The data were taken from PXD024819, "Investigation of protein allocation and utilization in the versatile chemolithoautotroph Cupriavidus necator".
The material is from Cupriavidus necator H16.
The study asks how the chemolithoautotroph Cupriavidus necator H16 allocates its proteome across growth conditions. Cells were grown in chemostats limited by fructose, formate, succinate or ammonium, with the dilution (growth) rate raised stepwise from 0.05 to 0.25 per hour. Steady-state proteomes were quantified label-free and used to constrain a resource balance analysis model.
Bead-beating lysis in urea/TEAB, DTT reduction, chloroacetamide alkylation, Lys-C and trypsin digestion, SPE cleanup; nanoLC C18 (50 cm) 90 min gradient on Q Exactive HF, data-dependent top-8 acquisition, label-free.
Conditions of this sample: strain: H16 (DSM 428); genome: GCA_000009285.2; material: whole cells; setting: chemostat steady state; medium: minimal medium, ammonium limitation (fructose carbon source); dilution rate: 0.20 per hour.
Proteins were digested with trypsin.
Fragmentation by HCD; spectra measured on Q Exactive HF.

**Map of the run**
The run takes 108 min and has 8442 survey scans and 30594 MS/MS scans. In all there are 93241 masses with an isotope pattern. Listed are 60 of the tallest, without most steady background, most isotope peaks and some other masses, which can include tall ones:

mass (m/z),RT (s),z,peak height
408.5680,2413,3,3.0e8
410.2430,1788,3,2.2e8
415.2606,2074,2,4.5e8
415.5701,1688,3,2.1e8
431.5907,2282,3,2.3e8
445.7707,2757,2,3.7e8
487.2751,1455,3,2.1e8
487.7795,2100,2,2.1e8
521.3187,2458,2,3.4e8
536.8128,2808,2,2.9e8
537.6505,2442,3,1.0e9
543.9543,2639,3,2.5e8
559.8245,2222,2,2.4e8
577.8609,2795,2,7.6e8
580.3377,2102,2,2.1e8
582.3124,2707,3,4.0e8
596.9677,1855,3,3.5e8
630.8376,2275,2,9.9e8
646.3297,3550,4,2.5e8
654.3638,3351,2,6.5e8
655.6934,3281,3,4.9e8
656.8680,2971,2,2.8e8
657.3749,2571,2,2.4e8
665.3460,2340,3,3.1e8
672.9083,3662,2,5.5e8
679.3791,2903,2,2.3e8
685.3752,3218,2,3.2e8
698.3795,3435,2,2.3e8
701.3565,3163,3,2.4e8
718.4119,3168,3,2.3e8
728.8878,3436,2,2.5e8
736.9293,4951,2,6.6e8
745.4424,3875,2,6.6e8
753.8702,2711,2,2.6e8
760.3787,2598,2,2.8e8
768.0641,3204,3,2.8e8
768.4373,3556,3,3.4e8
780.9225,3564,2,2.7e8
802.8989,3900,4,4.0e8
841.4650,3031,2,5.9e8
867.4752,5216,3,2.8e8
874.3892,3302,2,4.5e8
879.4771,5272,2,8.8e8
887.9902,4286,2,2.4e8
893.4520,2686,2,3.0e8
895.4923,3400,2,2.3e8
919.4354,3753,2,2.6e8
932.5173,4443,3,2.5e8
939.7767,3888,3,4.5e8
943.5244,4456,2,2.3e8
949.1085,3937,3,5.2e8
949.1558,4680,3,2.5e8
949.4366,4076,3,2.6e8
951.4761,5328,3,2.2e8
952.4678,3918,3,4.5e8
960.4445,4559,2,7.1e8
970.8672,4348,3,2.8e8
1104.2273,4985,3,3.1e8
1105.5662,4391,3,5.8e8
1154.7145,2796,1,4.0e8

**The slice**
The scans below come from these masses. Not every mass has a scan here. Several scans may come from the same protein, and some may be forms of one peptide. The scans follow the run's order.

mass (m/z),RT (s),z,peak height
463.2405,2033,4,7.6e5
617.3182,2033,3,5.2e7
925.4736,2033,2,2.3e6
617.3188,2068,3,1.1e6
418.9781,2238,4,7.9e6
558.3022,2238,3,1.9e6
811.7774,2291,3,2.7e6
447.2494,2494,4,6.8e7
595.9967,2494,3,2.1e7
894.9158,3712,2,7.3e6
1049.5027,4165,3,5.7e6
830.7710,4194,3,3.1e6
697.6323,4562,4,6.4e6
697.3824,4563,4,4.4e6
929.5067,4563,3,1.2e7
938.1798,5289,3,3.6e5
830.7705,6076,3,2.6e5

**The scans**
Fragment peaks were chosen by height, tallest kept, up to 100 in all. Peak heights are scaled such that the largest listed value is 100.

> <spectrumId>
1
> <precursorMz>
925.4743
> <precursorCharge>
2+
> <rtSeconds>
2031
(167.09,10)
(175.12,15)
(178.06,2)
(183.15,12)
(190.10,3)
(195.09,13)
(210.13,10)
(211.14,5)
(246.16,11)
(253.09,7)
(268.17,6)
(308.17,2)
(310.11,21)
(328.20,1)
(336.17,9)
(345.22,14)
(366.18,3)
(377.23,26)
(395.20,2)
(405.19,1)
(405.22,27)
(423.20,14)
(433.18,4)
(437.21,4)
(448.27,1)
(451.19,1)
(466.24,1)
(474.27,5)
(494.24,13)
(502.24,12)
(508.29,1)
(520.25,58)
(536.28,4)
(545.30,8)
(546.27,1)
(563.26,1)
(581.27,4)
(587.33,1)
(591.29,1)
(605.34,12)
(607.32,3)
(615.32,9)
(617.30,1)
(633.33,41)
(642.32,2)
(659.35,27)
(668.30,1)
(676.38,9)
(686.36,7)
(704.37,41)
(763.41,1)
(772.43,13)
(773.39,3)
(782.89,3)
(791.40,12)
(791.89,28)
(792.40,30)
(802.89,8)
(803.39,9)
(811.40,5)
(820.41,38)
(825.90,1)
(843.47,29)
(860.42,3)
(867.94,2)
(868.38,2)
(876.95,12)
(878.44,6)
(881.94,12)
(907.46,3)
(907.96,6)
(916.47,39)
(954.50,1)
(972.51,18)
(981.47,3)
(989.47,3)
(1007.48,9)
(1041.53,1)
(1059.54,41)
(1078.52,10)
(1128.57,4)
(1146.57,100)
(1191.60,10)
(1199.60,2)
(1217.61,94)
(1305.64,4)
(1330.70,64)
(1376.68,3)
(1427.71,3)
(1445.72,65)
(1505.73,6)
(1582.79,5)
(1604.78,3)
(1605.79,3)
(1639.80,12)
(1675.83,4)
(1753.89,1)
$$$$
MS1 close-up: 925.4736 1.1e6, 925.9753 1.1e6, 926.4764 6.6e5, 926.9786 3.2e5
Proposed peptide: PLGHDLASSEAINAEVAR - secure
Protein: Glucose-6-phosphate 1-dehydrogenase (zwf2, Q0K136)
Marked peaks:
mz,ion
175.12,y1 +R
246.16,y2 +A
345.22,y3 +V
545.30,y5 +AE
659.35,y6 +N
772.43,y7 +I
843.47,y8 +A
972.51,y9 +E
1059.54,y10 +S
1146.57,y11 +S
1217.61,y12 +A
1330.70,y13 +L
1445.72,y14 +D
1582.79,y15 +H
791.89,y15^2+
1639.80,y16 +G
820.41,y16^2+
876.95,y17^2+ +L
211.14,b2 +PL
268.17,b3 +G
405.22,b4 +H
520.25,b5 +D
633.33,b6 +L
704.37,b7 +A
791.40,b8 +S
878.44,b9 +S
1007.48,b10 +E
1078.52,b11 +A
1191.60,b12 +I
1305.64,b13 +N
1376.68,b14 +A
1505.73,b15 +E
1604.78,b16 +V
1675.83,b17 +A
328.20,y3-17
642.32,y6-17
954.50,y9-18
1041.53,y10-18
1128.57,y11-18
1199.60,y12-18
1427.71,y14-18
782.89,y15-18^2+
811.40,y16-18^2+
867.94,y17-18^2+
502.24,b5-18
615.32,b6-18
686.36,b7-18
773.39,b8-18
860.42,b9-18
989.47,b10-18
183.15,a2
377.23,a4
605.34,a6
676.38,a7
763.41,a8
916.47,precursor-18^2+
167.09,internal GH-28
195.09,internal GH
253.09,internal HD
308.17,internal LGH
310.11,internal GHD
366.18,internal HDL
423.20,internal LGHD
437.21,internal HDLA
792.40,y15^2+ 13C
1605.79,b16 13C

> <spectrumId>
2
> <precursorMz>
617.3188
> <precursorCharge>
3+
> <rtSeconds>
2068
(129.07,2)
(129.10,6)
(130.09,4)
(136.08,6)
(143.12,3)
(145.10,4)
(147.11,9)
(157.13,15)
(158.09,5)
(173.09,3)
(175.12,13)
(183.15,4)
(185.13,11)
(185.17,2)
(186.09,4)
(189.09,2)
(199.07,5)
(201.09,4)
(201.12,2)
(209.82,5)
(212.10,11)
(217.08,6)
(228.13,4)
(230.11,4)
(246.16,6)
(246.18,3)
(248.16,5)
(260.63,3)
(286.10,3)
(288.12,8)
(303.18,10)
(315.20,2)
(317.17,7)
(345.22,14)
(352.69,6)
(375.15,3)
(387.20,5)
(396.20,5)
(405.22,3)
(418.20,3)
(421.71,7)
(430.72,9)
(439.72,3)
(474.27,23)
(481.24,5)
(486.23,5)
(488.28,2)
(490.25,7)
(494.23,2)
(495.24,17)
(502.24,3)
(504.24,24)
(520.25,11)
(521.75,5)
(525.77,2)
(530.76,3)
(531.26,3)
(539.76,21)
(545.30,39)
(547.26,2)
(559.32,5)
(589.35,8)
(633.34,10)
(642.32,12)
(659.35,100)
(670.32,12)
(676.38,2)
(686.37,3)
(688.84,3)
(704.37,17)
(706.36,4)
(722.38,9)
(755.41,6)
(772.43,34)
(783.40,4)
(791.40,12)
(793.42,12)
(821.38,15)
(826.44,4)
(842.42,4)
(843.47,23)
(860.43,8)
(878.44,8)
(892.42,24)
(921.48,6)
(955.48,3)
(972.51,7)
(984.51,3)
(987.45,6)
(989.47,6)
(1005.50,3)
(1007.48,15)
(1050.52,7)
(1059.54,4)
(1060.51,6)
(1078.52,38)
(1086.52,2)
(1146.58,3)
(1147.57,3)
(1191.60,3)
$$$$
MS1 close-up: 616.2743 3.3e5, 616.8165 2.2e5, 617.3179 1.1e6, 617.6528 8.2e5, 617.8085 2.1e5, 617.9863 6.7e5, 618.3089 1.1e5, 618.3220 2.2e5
Same neutral mass as scan 1, in a different charge state. The peaks in common include that scan's y3, y5, y6, y7, y8, y9, y10 and y11.
Proposed peptide: PLGHDLASSEAINAEVAR - secure
Protein: Glucose-6-phosphate 1-dehydrogenase (zwf2, Q0K136)
Marked peaks:
mz,ion
175.12,y1 +R
246.16,y2 +A
345.22,y3 +V
474.27,y4 +E
545.30,y5 +A
659.35,y6 +N
772.43,y7 +I
843.47,y8 +A
972.51,y9 +E
1059.54,y10 +S
1146.58,y11 +S
405.22,b4
520.25,b5 +D
260.63,b5^2+
633.34,b6 +L
317.17,b6^2+
704.37,b7 +A
352.69,b7^2+
791.40,b8 +S
396.20,b8^2+
878.44,b9 +S
439.72,b9^2+
1007.48,b10 +E
504.24,b10^2+
1078.52,b11 +A
539.76,b11^2+
1191.60,b12 +I
688.84,b14^2+ +NA
158.09,y1-17
642.32,y6-17
755.41,y7-17
826.44,y8-17
955.48,y9-17
502.24,b5-18
686.37,b7-18
387.20,b8-18^2+
860.43,b9-18
430.72,b9-18^2+
989.47,b10-18
495.24,b10-18^2+
1060.51,b11-18
530.76,b11-18^2+
183.15,a2
676.38,a7
1050.52,a11
157.13,internal LA-28
173.09,internal EA-28
185.13,internal LA
186.09,internal NA
189.09,internal SE-28
199.07,internal SE-18
201.09,internal EA
217.08,internal SE
228.13,internal IN
288.12,internal SEA
375.15,internal ASSE
531.26,b11-18^2+ 13C
1147.57,y11 13C

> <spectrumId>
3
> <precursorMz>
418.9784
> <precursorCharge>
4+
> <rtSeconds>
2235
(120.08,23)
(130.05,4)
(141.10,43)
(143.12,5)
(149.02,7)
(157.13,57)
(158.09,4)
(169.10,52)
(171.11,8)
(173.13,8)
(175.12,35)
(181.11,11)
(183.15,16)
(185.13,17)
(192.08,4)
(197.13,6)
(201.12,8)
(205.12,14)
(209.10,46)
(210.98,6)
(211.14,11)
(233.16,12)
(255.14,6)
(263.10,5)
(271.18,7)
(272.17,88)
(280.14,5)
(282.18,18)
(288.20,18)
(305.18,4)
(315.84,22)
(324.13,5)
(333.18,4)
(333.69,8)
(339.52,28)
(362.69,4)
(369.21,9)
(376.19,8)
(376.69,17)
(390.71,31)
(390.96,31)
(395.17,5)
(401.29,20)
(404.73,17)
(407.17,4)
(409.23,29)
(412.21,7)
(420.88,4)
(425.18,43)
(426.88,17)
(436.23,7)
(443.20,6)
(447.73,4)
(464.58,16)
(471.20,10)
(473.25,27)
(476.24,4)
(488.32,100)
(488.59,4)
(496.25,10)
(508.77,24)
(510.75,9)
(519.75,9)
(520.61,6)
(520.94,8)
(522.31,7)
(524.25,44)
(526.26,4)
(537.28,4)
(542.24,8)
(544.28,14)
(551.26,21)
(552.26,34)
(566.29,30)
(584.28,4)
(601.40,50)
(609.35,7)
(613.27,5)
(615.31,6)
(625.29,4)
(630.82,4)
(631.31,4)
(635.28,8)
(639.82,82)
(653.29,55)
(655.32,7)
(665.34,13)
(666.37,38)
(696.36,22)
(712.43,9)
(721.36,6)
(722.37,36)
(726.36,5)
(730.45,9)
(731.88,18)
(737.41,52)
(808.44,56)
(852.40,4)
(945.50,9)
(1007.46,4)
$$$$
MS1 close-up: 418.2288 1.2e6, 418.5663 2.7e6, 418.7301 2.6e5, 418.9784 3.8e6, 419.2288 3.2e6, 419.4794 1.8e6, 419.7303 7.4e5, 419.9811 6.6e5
Proposed peptide: LPALFDAHAAGSLHPR - secure
Protein: Glucose-6-phosphate 1-dehydrogenase (zwf2, Q0K136)
Marked peaks:
mz,ion
175.12,y1 +R
272.17,y2 +P
409.23,y3 +H
205.12,y3^2+
522.31,y4 +L
609.35,y5 +S
305.18,y5^2+
666.37,y6 +G
333.69,y6^2+
737.41,y7 +A
369.21,y7^2+
808.44,y8 +A
404.73,y8^2+
945.50,y9 +H
473.25,y9^2+
315.84,y9^3+
508.77,y10^2+ +A
339.52,y10^3+
566.29,y11^2+ +D
639.82,y12^2+ +F
426.88,y12^3+
696.36,y13^2+ +L
464.58,y13^3+
731.88,y14^2+ +A
520.61,y15^3+ +P
390.71,y15^4+
211.14,b2 +LP
282.18,b3 +A
158.09,y1-17
255.14,y2-17
630.82,y12-18^2+
183.15,a2
141.10,internal PA-28
157.13,internal AL-28
169.10,internal PA
173.13,internal SL-28
181.11,internal AH-28
185.13,internal AL
201.12,internal SL
209.10,internal AH
263.10,internal FD
280.14,internal AHA
324.13,internal DAH
376.19,internal LFD
395.17,internal DAHA
471.20,internal FDAH
544.28,internal PALFD
615.31,internal PALFDA
120.08,Imm-F
390.96,y15^4+ 13C
520.94,y15^3+ 13C
631.31,y12-18^2+ 13C

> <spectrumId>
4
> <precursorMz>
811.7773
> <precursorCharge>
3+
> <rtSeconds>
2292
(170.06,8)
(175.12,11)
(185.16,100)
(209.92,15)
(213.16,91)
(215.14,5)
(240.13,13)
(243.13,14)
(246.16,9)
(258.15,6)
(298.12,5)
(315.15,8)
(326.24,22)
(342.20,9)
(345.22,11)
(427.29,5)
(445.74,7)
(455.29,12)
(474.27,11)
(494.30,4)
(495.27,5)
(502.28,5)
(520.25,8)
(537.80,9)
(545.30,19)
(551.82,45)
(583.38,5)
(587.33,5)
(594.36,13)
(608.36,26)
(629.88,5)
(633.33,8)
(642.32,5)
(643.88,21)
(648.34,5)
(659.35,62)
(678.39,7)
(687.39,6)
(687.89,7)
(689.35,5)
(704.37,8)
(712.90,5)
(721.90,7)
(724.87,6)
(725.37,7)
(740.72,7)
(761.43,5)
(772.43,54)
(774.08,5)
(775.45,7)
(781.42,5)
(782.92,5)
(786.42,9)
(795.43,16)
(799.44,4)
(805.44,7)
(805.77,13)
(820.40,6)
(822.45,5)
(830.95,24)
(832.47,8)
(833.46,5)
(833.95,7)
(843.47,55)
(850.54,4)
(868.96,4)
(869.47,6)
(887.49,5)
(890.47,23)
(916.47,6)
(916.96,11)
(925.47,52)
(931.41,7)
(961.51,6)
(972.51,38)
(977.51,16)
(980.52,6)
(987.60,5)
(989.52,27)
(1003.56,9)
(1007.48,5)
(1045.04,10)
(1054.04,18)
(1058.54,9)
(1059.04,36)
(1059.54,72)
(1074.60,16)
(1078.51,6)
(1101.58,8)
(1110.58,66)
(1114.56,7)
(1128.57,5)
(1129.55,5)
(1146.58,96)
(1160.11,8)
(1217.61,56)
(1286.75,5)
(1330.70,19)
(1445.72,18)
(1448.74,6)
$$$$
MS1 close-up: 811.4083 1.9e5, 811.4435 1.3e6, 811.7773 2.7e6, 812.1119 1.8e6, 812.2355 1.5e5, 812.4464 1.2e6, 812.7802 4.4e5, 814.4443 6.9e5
Proposed peptide: IVLEKPLGHDLASSEAINAEVAR as its M+1 isotope - secure
Protein: Glucose-6-phosphate 1-dehydrogenase (zwf2, Q0K136)
Marked peaks:
mz,ion
175.12,y1 +R
246.16,y2 +A
345.22,y3 +V
474.27,y4 +E
545.30,y5 +A
659.35,y6 +N
772.43,y7 +I
843.47,y8 +A
972.51,y9 +E
1059.54,y10 +S
1146.58,y11 +S
1217.61,y12 +A
1330.70,y13 +L
1445.72,y14 +D
820.40,y16^2+ +GH
925.47,y18^2+ +PL
989.52,y19^2+ +K
1054.04,y20^2+ +E
1110.58,y21^2+ +L
740.72,y21^3+
1160.11,y22^2+ +V
213.16,b2 +IV
326.24,b3 +L
455.29,b4 +E
583.38,b5 +K
850.54,b8 +PLG
987.60,b9 +H
494.30,b9^2+
551.82,b10^2+ +D
608.36,b11^2+ +L
1286.75,b12 +A
643.88,b12^2+
687.39,b13^2+ +S
795.43,b15^2+ +SE
830.95,b16^2+ +A
887.49,b17^2+ +I
642.32,y6-17
1128.57,y11-18
1129.55,y11-17
916.47,y18-18^2+
916.96,y18-17^2+
980.52,y19-18^2+
1045.04,y20-18^2+
1101.58,y21-18^2+
678.39,b13-18^2+
721.90,b14-18^2+
786.42,b15-18^2+
185.16,a2
427.29,a4
805.44,precursor-18^3+
805.77,precursor-17^3+
215.14,internal LE-28
240.13,internal EK-18
243.13,internal LE
258.15,internal EK
342.20,internal VLE
520.25,internal PLGHD
633.33,internal PLGHDL
687.89,b13^2+ 13C

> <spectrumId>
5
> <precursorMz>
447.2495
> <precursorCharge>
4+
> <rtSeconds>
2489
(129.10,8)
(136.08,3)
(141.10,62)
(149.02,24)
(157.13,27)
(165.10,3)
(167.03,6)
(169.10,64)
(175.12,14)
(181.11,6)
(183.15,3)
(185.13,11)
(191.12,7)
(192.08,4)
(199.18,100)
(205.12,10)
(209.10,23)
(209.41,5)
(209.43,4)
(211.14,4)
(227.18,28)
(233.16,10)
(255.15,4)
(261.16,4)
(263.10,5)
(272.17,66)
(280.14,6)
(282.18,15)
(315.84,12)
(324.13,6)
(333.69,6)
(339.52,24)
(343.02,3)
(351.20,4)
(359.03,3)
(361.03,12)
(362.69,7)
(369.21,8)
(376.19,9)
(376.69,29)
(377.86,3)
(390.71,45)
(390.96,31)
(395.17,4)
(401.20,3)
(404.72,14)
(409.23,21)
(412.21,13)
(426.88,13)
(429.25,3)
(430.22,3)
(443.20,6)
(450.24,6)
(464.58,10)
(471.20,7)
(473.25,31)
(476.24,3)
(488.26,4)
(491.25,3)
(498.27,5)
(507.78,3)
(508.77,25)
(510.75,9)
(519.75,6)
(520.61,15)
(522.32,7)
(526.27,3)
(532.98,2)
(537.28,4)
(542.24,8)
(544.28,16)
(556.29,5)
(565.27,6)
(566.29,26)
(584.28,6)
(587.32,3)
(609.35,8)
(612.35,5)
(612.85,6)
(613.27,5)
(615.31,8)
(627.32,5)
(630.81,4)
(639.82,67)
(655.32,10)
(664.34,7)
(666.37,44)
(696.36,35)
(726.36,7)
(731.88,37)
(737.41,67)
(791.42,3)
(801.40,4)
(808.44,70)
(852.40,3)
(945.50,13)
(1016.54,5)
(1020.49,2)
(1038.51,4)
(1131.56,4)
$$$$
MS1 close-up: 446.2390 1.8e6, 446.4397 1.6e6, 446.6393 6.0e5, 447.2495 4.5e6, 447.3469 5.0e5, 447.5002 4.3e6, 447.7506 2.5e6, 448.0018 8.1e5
Relative to scan 3, this peptide measures about 113.08 Da heavier. Recurring here: that scan's y11^2+, y12^2+, y12^3+, y13^2+, y13^3+, y14^2+, y15^3+ and y15^4+.
Proposed peptide: LLPALFDAHAAGSLHPR - secure
Protein: Glucose-6-phosphate 1-dehydrogenase (zwf2, Q0K136)
Marked peaks:
mz,ion
175.12,y1 +R
272.17,y2 +P
409.23,y3 +H
205.12,y3^2+
522.32,y4 +L
609.35,y5 +S
666.37,y6 +G
333.69,y6^2+
737.41,y7 +A
369.21,y7^2+
808.44,y8 +A
404.72,y8^2+
945.50,y9 +H
473.25,y9^2+
315.84,y9^3+
1016.54,y10 +A
508.77,y10^2+
339.52,y10^3+
1131.56,y11 +D
566.29,y11^2+
377.86,y11^3+
639.82,y12^2+ +F
426.88,y12^3+
696.36,y13^2+ +L
464.58,y13^3+
731.88,y14^2+ +A
488.26,y14^3+
520.61,y15^3+ +P
390.71,y15^4+
227.18,b2 +LL
255.15,y2-17
791.42,y8-17
630.81,y12-18^2+
199.18,a2
141.10,internal PA-28
157.13,internal AL-28
169.10,internal PA
181.11,internal AH-28
183.15,internal LP-28
185.13,internal AL
209.10,internal AH
211.14,internal LP
233.16,internal LF-28
261.16,internal LF
263.10,internal FD
280.14,internal AHA
282.18,internal LPA
324.13,internal DAH
376.19,internal LFD
429.25,internal PALF
471.20,internal FDAH
544.28,internal PALFD
615.31,internal PALFDA
390.96,y15^4+ 13C
Likely also present: AFQM(ox)HPFKPLVLHVDFQR, charge 5, m/z 446.04; its peaks: y3 450.24, y4 565.27, y5 664.34, y6 801.40

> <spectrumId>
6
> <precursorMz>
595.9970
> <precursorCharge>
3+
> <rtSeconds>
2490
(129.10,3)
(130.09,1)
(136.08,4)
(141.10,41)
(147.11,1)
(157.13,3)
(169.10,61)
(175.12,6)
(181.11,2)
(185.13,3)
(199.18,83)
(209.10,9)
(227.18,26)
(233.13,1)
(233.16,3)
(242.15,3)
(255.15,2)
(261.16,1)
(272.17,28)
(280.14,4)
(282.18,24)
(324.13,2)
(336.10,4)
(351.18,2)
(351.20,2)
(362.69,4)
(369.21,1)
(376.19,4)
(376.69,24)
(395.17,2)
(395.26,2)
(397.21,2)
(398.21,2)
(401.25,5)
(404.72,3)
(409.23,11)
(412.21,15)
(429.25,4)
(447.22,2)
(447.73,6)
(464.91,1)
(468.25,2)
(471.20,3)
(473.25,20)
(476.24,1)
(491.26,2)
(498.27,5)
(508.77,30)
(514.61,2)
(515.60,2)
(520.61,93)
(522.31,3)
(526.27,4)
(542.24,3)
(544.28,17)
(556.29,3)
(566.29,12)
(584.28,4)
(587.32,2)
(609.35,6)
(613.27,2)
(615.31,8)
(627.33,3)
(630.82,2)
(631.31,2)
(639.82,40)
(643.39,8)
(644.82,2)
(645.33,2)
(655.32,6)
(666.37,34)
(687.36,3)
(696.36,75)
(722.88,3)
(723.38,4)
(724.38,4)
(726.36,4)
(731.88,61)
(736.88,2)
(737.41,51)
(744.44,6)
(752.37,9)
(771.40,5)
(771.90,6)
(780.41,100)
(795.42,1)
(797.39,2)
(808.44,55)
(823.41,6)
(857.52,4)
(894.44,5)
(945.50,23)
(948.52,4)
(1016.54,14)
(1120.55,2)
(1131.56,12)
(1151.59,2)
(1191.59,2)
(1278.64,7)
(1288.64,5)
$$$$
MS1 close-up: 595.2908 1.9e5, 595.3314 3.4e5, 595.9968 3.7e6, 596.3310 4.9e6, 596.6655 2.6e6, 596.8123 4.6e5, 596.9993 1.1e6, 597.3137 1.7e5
Same neutral mass as scan 5, at another charge and at about the same time. The peaks in common include that scan's y10, y10^2+, y11, y11^2+, y12^2+, y13^2+, y14^2+ and y15^3+.
Proposed peptide: LLPALFDAHAAGSLHPR - secure
Protein: Glucose-6-phosphate 1-dehydrogenase (zwf2, Q0K136)
Marked peaks:
mz,ion
175.12,y1 +R
272.17,y2 +P
409.23,y3 +H
522.31,y4 +L
609.35,y5 +S
666.37,y6 +G
737.41,y7 +A
369.21,y7^2+
808.44,y8 +A
404.72,y8^2+
945.50,y9 +H
473.25,y9^2+
1016.54,y10 +A
508.77,y10^2+
1131.56,y11 +D
566.29,y11^2+
1278.64,y12 +F
639.82,y12^2+
696.36,y13^2+ +L
731.88,y14^2+ +A
780.41,y15^2+ +P
520.61,y15^3+
227.18,b2 +LL
395.26,b4 +PA
255.15,y2-17
630.82,y12-18^2+
631.31,y12-17^2+
687.36,y13-18^2+
722.88,y14-18^2+
771.40,y15-18^2+
771.90,y15-17^2+
199.18,a2
141.10,internal PA-28
157.13,internal AL-28
169.10,internal PA
181.11,internal AH-28
185.13,internal AL
209.10,internal AH
233.16,internal LF-28
261.16,internal LF
280.14,internal AHA
282.18,internal LPA
324.13,internal DAH
351.18,internal AHAA
376.19,internal LFD
395.17,internal DAHA
429.25,internal PALF
447.22,internal ALFD
471.20,internal FDAH
544.28,internal PALFD
615.31,internal PALFDA
723.38,y14-18^2+ 13C

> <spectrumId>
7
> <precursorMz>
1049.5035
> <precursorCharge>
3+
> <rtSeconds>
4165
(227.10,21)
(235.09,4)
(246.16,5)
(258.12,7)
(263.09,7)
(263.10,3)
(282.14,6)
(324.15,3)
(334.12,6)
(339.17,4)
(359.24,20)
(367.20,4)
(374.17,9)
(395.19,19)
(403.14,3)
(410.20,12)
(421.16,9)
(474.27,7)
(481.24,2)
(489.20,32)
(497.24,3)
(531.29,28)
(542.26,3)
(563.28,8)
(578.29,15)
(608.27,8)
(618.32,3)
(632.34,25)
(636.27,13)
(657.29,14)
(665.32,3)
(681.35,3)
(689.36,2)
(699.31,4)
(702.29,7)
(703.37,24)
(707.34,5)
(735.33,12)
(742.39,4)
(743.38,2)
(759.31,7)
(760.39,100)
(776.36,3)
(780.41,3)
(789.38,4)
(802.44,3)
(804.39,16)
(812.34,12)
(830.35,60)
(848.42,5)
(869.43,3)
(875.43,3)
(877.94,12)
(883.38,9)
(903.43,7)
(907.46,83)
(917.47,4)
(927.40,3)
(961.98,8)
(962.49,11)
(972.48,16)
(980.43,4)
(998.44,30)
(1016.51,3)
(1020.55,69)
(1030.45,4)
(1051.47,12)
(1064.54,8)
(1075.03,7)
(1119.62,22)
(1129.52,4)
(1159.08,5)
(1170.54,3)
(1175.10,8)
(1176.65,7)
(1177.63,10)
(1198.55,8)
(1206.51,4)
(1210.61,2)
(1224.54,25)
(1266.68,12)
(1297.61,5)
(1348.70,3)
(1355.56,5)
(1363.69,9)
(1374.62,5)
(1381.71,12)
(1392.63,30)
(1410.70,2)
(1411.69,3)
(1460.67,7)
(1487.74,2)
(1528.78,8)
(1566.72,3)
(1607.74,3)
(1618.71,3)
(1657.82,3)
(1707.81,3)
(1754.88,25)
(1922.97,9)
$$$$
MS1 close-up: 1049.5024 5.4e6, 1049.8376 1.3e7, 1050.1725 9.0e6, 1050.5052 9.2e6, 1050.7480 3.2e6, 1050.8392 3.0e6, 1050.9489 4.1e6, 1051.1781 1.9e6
Proposed peptide: MMASP(ox)PAGAPAPEPAPEFDFVLFGATGDLAR - uncertain / MMASPP(ox)AGAPAPEPAPEFDFVLFGATGDLAR - uncertain
The peaks do not settle the modification site.
Protein: Glucose-6-phosphate 1-dehydrogenase (zwf2, Q0K136)
Marked peaks for the first candidate:
mz,ion
246.16,y2 +AR
359.24,y3 +L
474.27,y4 +D
531.29,y5 +G
632.34,y6 +T
703.37,y7 +A
760.39,y8 +G
907.46,y9 +F
1020.55,y10 +L
1119.62,y11 +V
1266.68,y12 +F
1381.71,y13 +D
1528.78,y14 +F
1657.82,y15 +E
1754.88,y16 +P
877.94,y16^2+
1922.97,y18 +PA
961.98,y18^2+
1075.03,y20^2+ +PE
1159.08,y22^2+ +PA
263.09,b2 +MM
334.12,b3 +A
421.16,b4 +S
702.29,b7 +P(ox)PA
759.31,b8 +G
830.35,b9 +A
927.40,b10 +P
998.44,b11 +A
1224.54,b13 +PE
1392.63,b15 +PA
1618.71,b17 +PE
742.39,y8-18
869.43,y16-17^2+
403.14,b4-18
812.34,b9-18
980.43,b11-18
1374.62,b15-18
235.09,a2
227.10,internal PE
263.10,internal FD
282.14,internal P(ox)PA
324.15,internal PEP
339.17,internal P(ox)PAG
374.17,internal PEF
395.19,internal PAPE
410.20,internal P(ox)PAGA
489.20,internal PEFD
542.26,internal PAPEF
563.28,internal PAPEPA
636.27,internal PEFDF
657.29,internal PAPEFD
735.33,internal PEFDFV
962.49,y18^2+ 13C

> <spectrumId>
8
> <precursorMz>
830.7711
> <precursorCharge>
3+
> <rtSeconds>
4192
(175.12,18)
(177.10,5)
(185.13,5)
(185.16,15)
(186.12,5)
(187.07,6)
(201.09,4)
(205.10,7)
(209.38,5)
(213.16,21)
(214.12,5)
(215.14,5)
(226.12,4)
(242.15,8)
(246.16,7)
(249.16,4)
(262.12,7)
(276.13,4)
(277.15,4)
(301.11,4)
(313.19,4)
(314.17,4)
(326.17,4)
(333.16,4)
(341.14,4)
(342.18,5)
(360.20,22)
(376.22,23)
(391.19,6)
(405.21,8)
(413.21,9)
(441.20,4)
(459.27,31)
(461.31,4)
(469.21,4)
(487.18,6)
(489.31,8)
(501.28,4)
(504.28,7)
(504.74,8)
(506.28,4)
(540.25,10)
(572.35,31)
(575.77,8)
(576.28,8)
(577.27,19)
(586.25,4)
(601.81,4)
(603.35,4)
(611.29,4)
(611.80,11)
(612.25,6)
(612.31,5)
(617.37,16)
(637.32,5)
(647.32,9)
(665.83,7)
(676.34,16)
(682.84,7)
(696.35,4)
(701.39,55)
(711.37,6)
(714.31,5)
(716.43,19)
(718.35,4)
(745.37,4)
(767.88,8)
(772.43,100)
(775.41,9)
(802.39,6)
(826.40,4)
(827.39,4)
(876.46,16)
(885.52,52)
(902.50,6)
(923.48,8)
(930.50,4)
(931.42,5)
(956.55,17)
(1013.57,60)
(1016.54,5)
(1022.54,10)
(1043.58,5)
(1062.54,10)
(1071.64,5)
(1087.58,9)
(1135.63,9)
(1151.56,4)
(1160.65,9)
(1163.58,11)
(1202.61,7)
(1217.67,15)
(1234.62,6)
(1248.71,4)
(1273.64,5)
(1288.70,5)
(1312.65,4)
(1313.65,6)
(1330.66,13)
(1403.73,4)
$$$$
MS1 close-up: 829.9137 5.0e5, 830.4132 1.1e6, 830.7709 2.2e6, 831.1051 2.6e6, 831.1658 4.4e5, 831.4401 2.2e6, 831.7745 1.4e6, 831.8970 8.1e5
Proposed peptide: IVYLQVDANADAGFGALAELVNAR - secure
Protein: Glucose-6-phosphate 1-dehydrogenase (zwf2, Q0K136)
Marked peaks:
mz,ion
175.12,y1 +R
246.16,y2 +A
360.20,y3 +N
459.27,y4 +V
572.35,y5 +L
701.39,y6 +E
772.43,y7 +A
885.52,y8 +L
956.55,y9 +A
1013.57,y10 +G
1160.65,y11 +F
1217.67,y12 +G
1288.70,y13 +A
1403.73,y14 +D
213.16,b2 +IV
376.22,b3 +Y
489.31,b4 +L
617.37,b5 +Q
716.43,b6 +V
902.50,b8 +DA
1016.54,b9 +N
1087.58,b10 +A
1202.61,b11 +D
1273.64,b12 +A
1330.66,b13 +G
1312.65,b13-18
1313.65,b13-17
185.16,a2
461.31,a4
177.10,internal GF-28
185.13,internal AL
186.12,internal VN-28
187.07,internal DA
201.09,internal AE
205.10,internal GF
214.12,internal VN
242.15,internal LQ
249.16,internal YL-28
262.12,internal GFG
276.13,internal AGF
277.15,internal YL
301.11,internal DAN
313.19,internal GALA
314.17,internal LAE
333.16,internal AGFG
405.21,internal YLQ
504.28,internal VYLQ

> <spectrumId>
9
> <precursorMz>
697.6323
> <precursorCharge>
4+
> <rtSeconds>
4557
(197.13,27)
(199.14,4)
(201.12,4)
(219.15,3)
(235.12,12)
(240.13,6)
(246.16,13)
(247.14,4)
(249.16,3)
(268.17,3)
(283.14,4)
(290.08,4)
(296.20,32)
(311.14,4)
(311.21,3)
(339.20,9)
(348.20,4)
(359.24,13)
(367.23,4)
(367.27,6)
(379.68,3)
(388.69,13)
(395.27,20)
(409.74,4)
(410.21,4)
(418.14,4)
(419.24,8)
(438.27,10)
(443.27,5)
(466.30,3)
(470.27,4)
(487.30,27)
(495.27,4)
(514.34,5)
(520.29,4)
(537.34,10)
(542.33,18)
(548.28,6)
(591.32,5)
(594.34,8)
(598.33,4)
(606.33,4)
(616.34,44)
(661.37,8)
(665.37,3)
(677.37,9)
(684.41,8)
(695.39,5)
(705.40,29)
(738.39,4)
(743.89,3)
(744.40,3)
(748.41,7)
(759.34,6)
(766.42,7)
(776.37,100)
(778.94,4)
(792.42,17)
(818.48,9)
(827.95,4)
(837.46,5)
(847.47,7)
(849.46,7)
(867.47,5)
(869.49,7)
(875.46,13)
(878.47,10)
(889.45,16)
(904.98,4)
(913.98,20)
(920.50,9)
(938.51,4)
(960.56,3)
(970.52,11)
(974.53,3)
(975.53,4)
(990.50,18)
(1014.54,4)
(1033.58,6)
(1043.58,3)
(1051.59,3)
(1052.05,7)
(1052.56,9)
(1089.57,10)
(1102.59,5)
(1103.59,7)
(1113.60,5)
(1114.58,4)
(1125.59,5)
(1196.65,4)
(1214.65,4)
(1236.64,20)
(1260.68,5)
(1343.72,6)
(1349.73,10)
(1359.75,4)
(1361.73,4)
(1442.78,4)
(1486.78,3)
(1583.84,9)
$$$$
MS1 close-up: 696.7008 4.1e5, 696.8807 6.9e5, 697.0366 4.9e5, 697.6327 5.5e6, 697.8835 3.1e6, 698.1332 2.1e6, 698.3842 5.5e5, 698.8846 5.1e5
Proposed peptide: AAPVVVFYLATAPHLFVTIC(cam)EQLAR as its M+1 isotope - secure
Protein: Glucose-6-phosphate 1-dehydrogenase (zwf2, Q0K136)
Marked peaks:
mz,ion
246.16,y2 +AR
359.24,y3 +L
487.30,y4 +Q
616.34,y5 +E
776.37,y6 +C(cam)
388.69,y6^2+
990.50,y8 +TI
1089.57,y9 +V
1236.64,y10 +F
1349.73,y11 +L
1486.78,y12 +H
743.89,y12^2+
1583.84,y13 +P
792.42,y13^2+
827.95,y14^2+ +A
878.47,y15^2+ +T
913.98,y16^2+ +A
970.52,y17^2+ +L
1052.05,y18^2+ +Y
1125.59,y19^2+ +F
240.13,b3 +AAP
339.20,b4 +V
438.27,b5 +V
537.34,b6 +V
684.41,b7 +F
847.47,b8 +Y
960.56,b9 +L
470.27,y4-17
598.33,y5-18
759.34,y6-17
379.68,y6-18^2+
904.98,y16-18^2+
311.21,a4
197.13,internal PV
199.14,internal VV
201.12,internal VT
219.15,internal VF-28
235.12,internal PH
247.14,internal VF
268.17,internal APV
283.14,internal FY-28
290.08,internal C(cam)E
296.20,internal PVV
311.14,internal FY
348.20,internal PHL
367.23,internal APVV
395.27,internal PVVV
410.21,internal VFY
418.14,internal C(cam)EQ
419.24,internal APHL
495.27,internal PHLF
542.33,internal PVVVF
594.34,internal PHLFV
695.39,internal PHLFVT
705.40,internal PVVVFY
744.40,y12^2+ 13C
1052.56,y18^2+ 13C

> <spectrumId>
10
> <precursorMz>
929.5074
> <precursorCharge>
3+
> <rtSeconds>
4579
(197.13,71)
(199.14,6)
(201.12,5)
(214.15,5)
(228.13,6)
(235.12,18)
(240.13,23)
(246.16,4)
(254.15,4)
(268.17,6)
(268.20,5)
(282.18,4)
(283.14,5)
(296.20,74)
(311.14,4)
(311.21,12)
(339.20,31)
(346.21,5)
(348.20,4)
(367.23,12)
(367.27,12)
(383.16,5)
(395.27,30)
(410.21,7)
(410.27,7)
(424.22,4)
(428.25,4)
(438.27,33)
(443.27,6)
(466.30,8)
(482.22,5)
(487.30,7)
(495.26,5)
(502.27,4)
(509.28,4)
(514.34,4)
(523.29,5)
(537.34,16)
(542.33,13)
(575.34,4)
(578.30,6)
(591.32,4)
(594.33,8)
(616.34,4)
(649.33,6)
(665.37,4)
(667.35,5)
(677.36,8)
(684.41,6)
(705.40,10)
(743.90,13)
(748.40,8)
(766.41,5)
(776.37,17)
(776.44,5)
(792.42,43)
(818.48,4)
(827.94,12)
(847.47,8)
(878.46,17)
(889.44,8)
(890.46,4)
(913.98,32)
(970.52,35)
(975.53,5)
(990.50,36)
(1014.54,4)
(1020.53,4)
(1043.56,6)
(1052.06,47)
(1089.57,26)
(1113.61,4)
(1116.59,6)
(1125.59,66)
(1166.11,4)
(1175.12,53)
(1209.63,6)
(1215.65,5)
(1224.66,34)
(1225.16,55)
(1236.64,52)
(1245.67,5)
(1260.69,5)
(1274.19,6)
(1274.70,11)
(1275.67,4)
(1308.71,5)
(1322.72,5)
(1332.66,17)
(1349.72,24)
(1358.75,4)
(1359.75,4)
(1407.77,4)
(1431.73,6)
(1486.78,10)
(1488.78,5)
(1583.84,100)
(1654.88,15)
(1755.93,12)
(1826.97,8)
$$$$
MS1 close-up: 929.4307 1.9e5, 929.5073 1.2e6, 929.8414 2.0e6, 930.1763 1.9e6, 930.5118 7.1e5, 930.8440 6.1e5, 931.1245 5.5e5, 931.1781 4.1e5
Proposed peptide: AAPVVVFYLATAPHLFVTIC(cam)EQLAR - secure
Protein: Glucose-6-phosphate 1-dehydrogenase (zwf2, Q0K136)
Marked peaks:
mz,ion
246.16,y2 +AR
487.30,y4 +QL
616.34,y5 +E
776.37,y6 +C(cam)
990.50,y8 +TI
1089.57,y9 +V
1236.64,y10 +F
1349.72,y11 +L
1486.78,y12 +H
743.90,y12^2+
1583.84,y13 +P
792.42,y13^2+
1654.88,y14 +A
827.94,y14^2+
1755.93,y15 +T
878.46,y15^2+
1826.97,y16 +A
913.98,y16^2+
970.52,y17^2+ +L
1052.06,y18^2+ +Y
1125.59,y19^2+ +F
1175.12,y20^2+ +V
1224.66,y21^2+ +V
1274.19,y22^2+ +V
1322.72,y23^2+ +P
240.13,b3 +AAP
339.20,b4 +V
438.27,b5 +V
537.34,b6 +V
684.41,b7 +F
847.47,b8 +Y
1116.59,y19-18^2+
1166.11,y20-18^2+
1215.65,y21-18^2+
311.21,a4
410.27,a5
197.13,internal PV
199.14,internal VV
201.12,internal VT
235.12,internal PH
268.17,internal APV
283.14,internal FY-28
296.20,internal PVV
311.14,internal FY
346.21,internal VVF
348.20,internal PHL
367.23,internal APVV
395.27,internal PVVV
410.21,internal VFY
424.22,internal FYL
495.26,internal FYLA
509.28,internal VVFY
523.29,internal VFYL
542.33,internal PVVVF
705.40,internal PVVVFY
1225.16,y21^2+ 13C
1274.70,y22^2+ 13C

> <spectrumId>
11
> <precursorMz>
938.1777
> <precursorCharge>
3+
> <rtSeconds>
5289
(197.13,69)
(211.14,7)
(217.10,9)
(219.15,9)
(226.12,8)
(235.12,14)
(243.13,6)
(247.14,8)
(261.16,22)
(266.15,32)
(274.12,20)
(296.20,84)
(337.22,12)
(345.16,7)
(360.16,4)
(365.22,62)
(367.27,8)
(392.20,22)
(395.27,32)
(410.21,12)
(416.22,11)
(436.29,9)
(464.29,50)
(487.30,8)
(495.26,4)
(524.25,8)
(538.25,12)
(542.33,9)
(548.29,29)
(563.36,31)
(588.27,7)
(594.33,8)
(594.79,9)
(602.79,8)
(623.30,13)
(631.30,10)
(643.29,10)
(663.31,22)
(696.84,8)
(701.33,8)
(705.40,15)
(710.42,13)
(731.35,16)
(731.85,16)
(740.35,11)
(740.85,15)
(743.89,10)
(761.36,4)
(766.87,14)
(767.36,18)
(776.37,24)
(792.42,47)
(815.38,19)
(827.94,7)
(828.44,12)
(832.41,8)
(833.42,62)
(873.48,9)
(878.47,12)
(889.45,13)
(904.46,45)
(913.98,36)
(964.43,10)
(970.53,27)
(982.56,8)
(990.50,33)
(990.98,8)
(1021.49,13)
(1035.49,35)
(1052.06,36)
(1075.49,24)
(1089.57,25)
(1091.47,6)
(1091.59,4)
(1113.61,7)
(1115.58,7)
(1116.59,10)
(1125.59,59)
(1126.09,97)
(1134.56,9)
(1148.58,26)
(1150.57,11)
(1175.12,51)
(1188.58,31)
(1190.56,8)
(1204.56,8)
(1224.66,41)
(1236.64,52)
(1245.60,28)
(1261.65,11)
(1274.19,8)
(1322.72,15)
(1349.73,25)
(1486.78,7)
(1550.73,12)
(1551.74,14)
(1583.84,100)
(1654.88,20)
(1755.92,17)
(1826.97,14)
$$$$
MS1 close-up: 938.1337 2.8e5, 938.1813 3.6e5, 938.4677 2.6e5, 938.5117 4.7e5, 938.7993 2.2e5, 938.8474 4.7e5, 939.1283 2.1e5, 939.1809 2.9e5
Compared with scan 10, the neutral mass is about 26.01 Da heavier. Shared peaks include scan 10's y16^2+, y17^2+, y18^2+, y19^2+, y20^2+, y21^2+, y22^2+ and y23^2+. Shifted by that mass: scan 10's b3 to 266.15, b4 to 365.22, b5 to 464.29, b6 to 563.36, b7 to 710.42.
Proposed peptide: (+26)-AAPVVVFYLATAPHLFVTIC(cam)EQLAR - favoured
Protein: Glucose-6-phosphate 1-dehydrogenase (zwf2, Q0K136), if the peptide is right
Marked peaks:
mz,ion
487.30,y4
776.37,y6 +C(cam)E
990.50,y8 +TI
1089.57,y9 +V
1236.64,y10 +F
1349.73,y11 +L
1486.78,y12 +H
743.89,y12^2+
1583.84,y13 +P
792.42,y13^2+
1654.88,y14 +A
827.94,y14^2+
1755.92,y15 +T
878.47,y15^2+
1826.97,y16 +A
913.98,y16^2+
970.53,y17^2+ +L
1052.06,y18^2+ +Y
1125.59,y19^2+ +F
1175.12,y20^2+ +V
1224.66,y21^2+ +V
1274.19,y22^2+ +V
1322.72,y23^2+ +P
266.15,b3 +(+26)-AAP
365.22,b4 +V
464.29,b5 +V
563.36,b6 +V
710.42,b7 +F
873.48,b8 +Y
1116.59,y19-18^2+
337.22,a4
436.29,a5
197.13,internal PV
219.15,internal VF-28
235.12,internal PH
247.14,internal VF
296.20,internal PVV
395.27,internal PVVV
410.21,internal VFY
495.26,internal FYLA
542.33,internal PVVVF
705.40,internal PVVVFY
828.44,y14^2+ 13C
1126.09,y19^2+ 13C

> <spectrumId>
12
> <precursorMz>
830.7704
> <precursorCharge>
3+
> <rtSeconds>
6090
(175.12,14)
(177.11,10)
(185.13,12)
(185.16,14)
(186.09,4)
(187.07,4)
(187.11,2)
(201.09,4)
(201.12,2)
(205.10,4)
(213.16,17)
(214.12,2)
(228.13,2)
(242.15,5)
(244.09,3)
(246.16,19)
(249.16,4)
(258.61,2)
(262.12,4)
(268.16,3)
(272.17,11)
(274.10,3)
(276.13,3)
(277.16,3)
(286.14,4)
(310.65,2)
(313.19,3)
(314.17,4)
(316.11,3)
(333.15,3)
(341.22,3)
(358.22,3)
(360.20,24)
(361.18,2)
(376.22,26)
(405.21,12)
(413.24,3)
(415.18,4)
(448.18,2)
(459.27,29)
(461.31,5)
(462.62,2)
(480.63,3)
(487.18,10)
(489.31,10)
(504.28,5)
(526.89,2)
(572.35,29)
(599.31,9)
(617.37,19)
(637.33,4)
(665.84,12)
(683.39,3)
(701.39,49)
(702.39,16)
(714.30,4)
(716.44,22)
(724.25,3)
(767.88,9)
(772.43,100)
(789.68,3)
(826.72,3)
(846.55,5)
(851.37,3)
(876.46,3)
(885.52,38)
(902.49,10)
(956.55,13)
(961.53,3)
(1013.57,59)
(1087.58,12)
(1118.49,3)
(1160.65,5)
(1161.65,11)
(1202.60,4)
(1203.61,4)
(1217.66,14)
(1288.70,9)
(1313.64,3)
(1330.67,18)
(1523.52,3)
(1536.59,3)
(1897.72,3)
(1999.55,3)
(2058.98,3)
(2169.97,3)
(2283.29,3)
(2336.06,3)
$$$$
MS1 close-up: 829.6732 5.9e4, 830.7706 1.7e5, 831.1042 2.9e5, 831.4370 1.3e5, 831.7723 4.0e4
The same precursor as scan 8, but 32 min later. Shared peaks include scan 8's y6, y7, y8, y9, y10, y11, y12 and y13.
Proposed peptide: IVYLQVDANADAGFGALAELVNAR - secure
Protein: Glucose-6-phosphate 1-dehydrogenase (zwf2, Q0K136)
Marked peaks:
mz,ion
175.12,y1 +R
246.16,y2 +A
360.20,y3 +N
459.27,y4 +V
572.35,y5 +L
701.39,y6 +E
772.43,y7 +A
885.52,y8 +L
956.55,y9 +A
1013.57,y10 +G
1160.65,y11 +F
1217.66,y12 +G
1288.70,y13 +A
213.16,b2 +IV
376.22,b3 +Y
489.31,b4 +L
617.37,b5 +Q
716.44,b6 +V
902.49,b8 +DA
1087.58,b10 +NA
1202.60,b11 +D
1330.67,b13 +AG
683.39,y6-18
358.22,b3-18
1313.64,b13-17
185.16,a2
461.31,a4
185.13,internal AL
186.09,internal AN
187.07,internal DA
201.09,internal AE
205.10,internal GF
214.12,internal VN
228.13,internal QV
242.15,internal LQ
244.09,internal DAG
249.16,internal YL-28
262.12,internal GFG
276.13,internal AGF
277.16,internal YL
286.14,internal VDA
313.19,internal GALA
314.17,internal LAE
333.15,internal AGFG
341.22,internal LQV
405.21,internal YLQ
413.24,internal AELV
504.28,internal VYLQ
1203.61,b11 13C

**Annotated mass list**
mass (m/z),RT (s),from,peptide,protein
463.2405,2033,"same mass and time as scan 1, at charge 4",PLGHDLASSEAINAEVAR,zwf2
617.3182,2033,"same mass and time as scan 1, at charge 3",PLGHDLASSEAINAEVAR,zwf2
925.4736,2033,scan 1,PLGHDLASSEAINAEVAR,zwf2
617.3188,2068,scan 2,PLGHDLASSEAINAEVAR,zwf2
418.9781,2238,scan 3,LPALFDAHAAGSLHPR,zwf2
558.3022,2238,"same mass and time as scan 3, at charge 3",LPALFDAHAAGSLHPR,zwf2
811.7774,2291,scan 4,IVLEKPLGHDLASSEAINAEVAR as its M+1 isotope,zwf2
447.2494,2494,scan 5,LLPALFDAHAAGSLHPR,zwf2
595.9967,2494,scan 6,LLPALFDAHAAGSLHPR,zwf2
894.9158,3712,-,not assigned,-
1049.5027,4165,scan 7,MMASP(ox)PAGAPAPEPAPEFDFVLFGATGDLAR (site uncertain),zwf2
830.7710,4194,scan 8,IVYLQVDANADAGFGALAELVNAR,zwf2
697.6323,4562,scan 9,AAPVVVFYLATAPHLFVTIC(cam)EQLAR as its M+1 isotope,zwf2
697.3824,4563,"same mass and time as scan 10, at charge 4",AAPVVVFYLATAPHLFVTIC(cam)EQLAR,zwf2
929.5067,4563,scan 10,AAPVVVFYLATAPHLFVTIC(cam)EQLAR,zwf2
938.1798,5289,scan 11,(+26)-AAPVVVFYLATAPHLFVTIC(cam)EQLAR (uncertain),"zwf2, if the peptide is right"
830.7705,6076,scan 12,IVYLQVDANADAGFGALAELVNAR,zwf2

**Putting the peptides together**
- Scans 1, 2, 3, 4, 5, 6, 7, 8, 9, 10 and 12: 7 peptides of Glucose-6-phosphate 1-dehydrogenase (zwf2, Q0K136). These scans cover residues 1-31, 34-50, 94-142 and 152-174 of its 498 residues. Scan 11 may belong here too.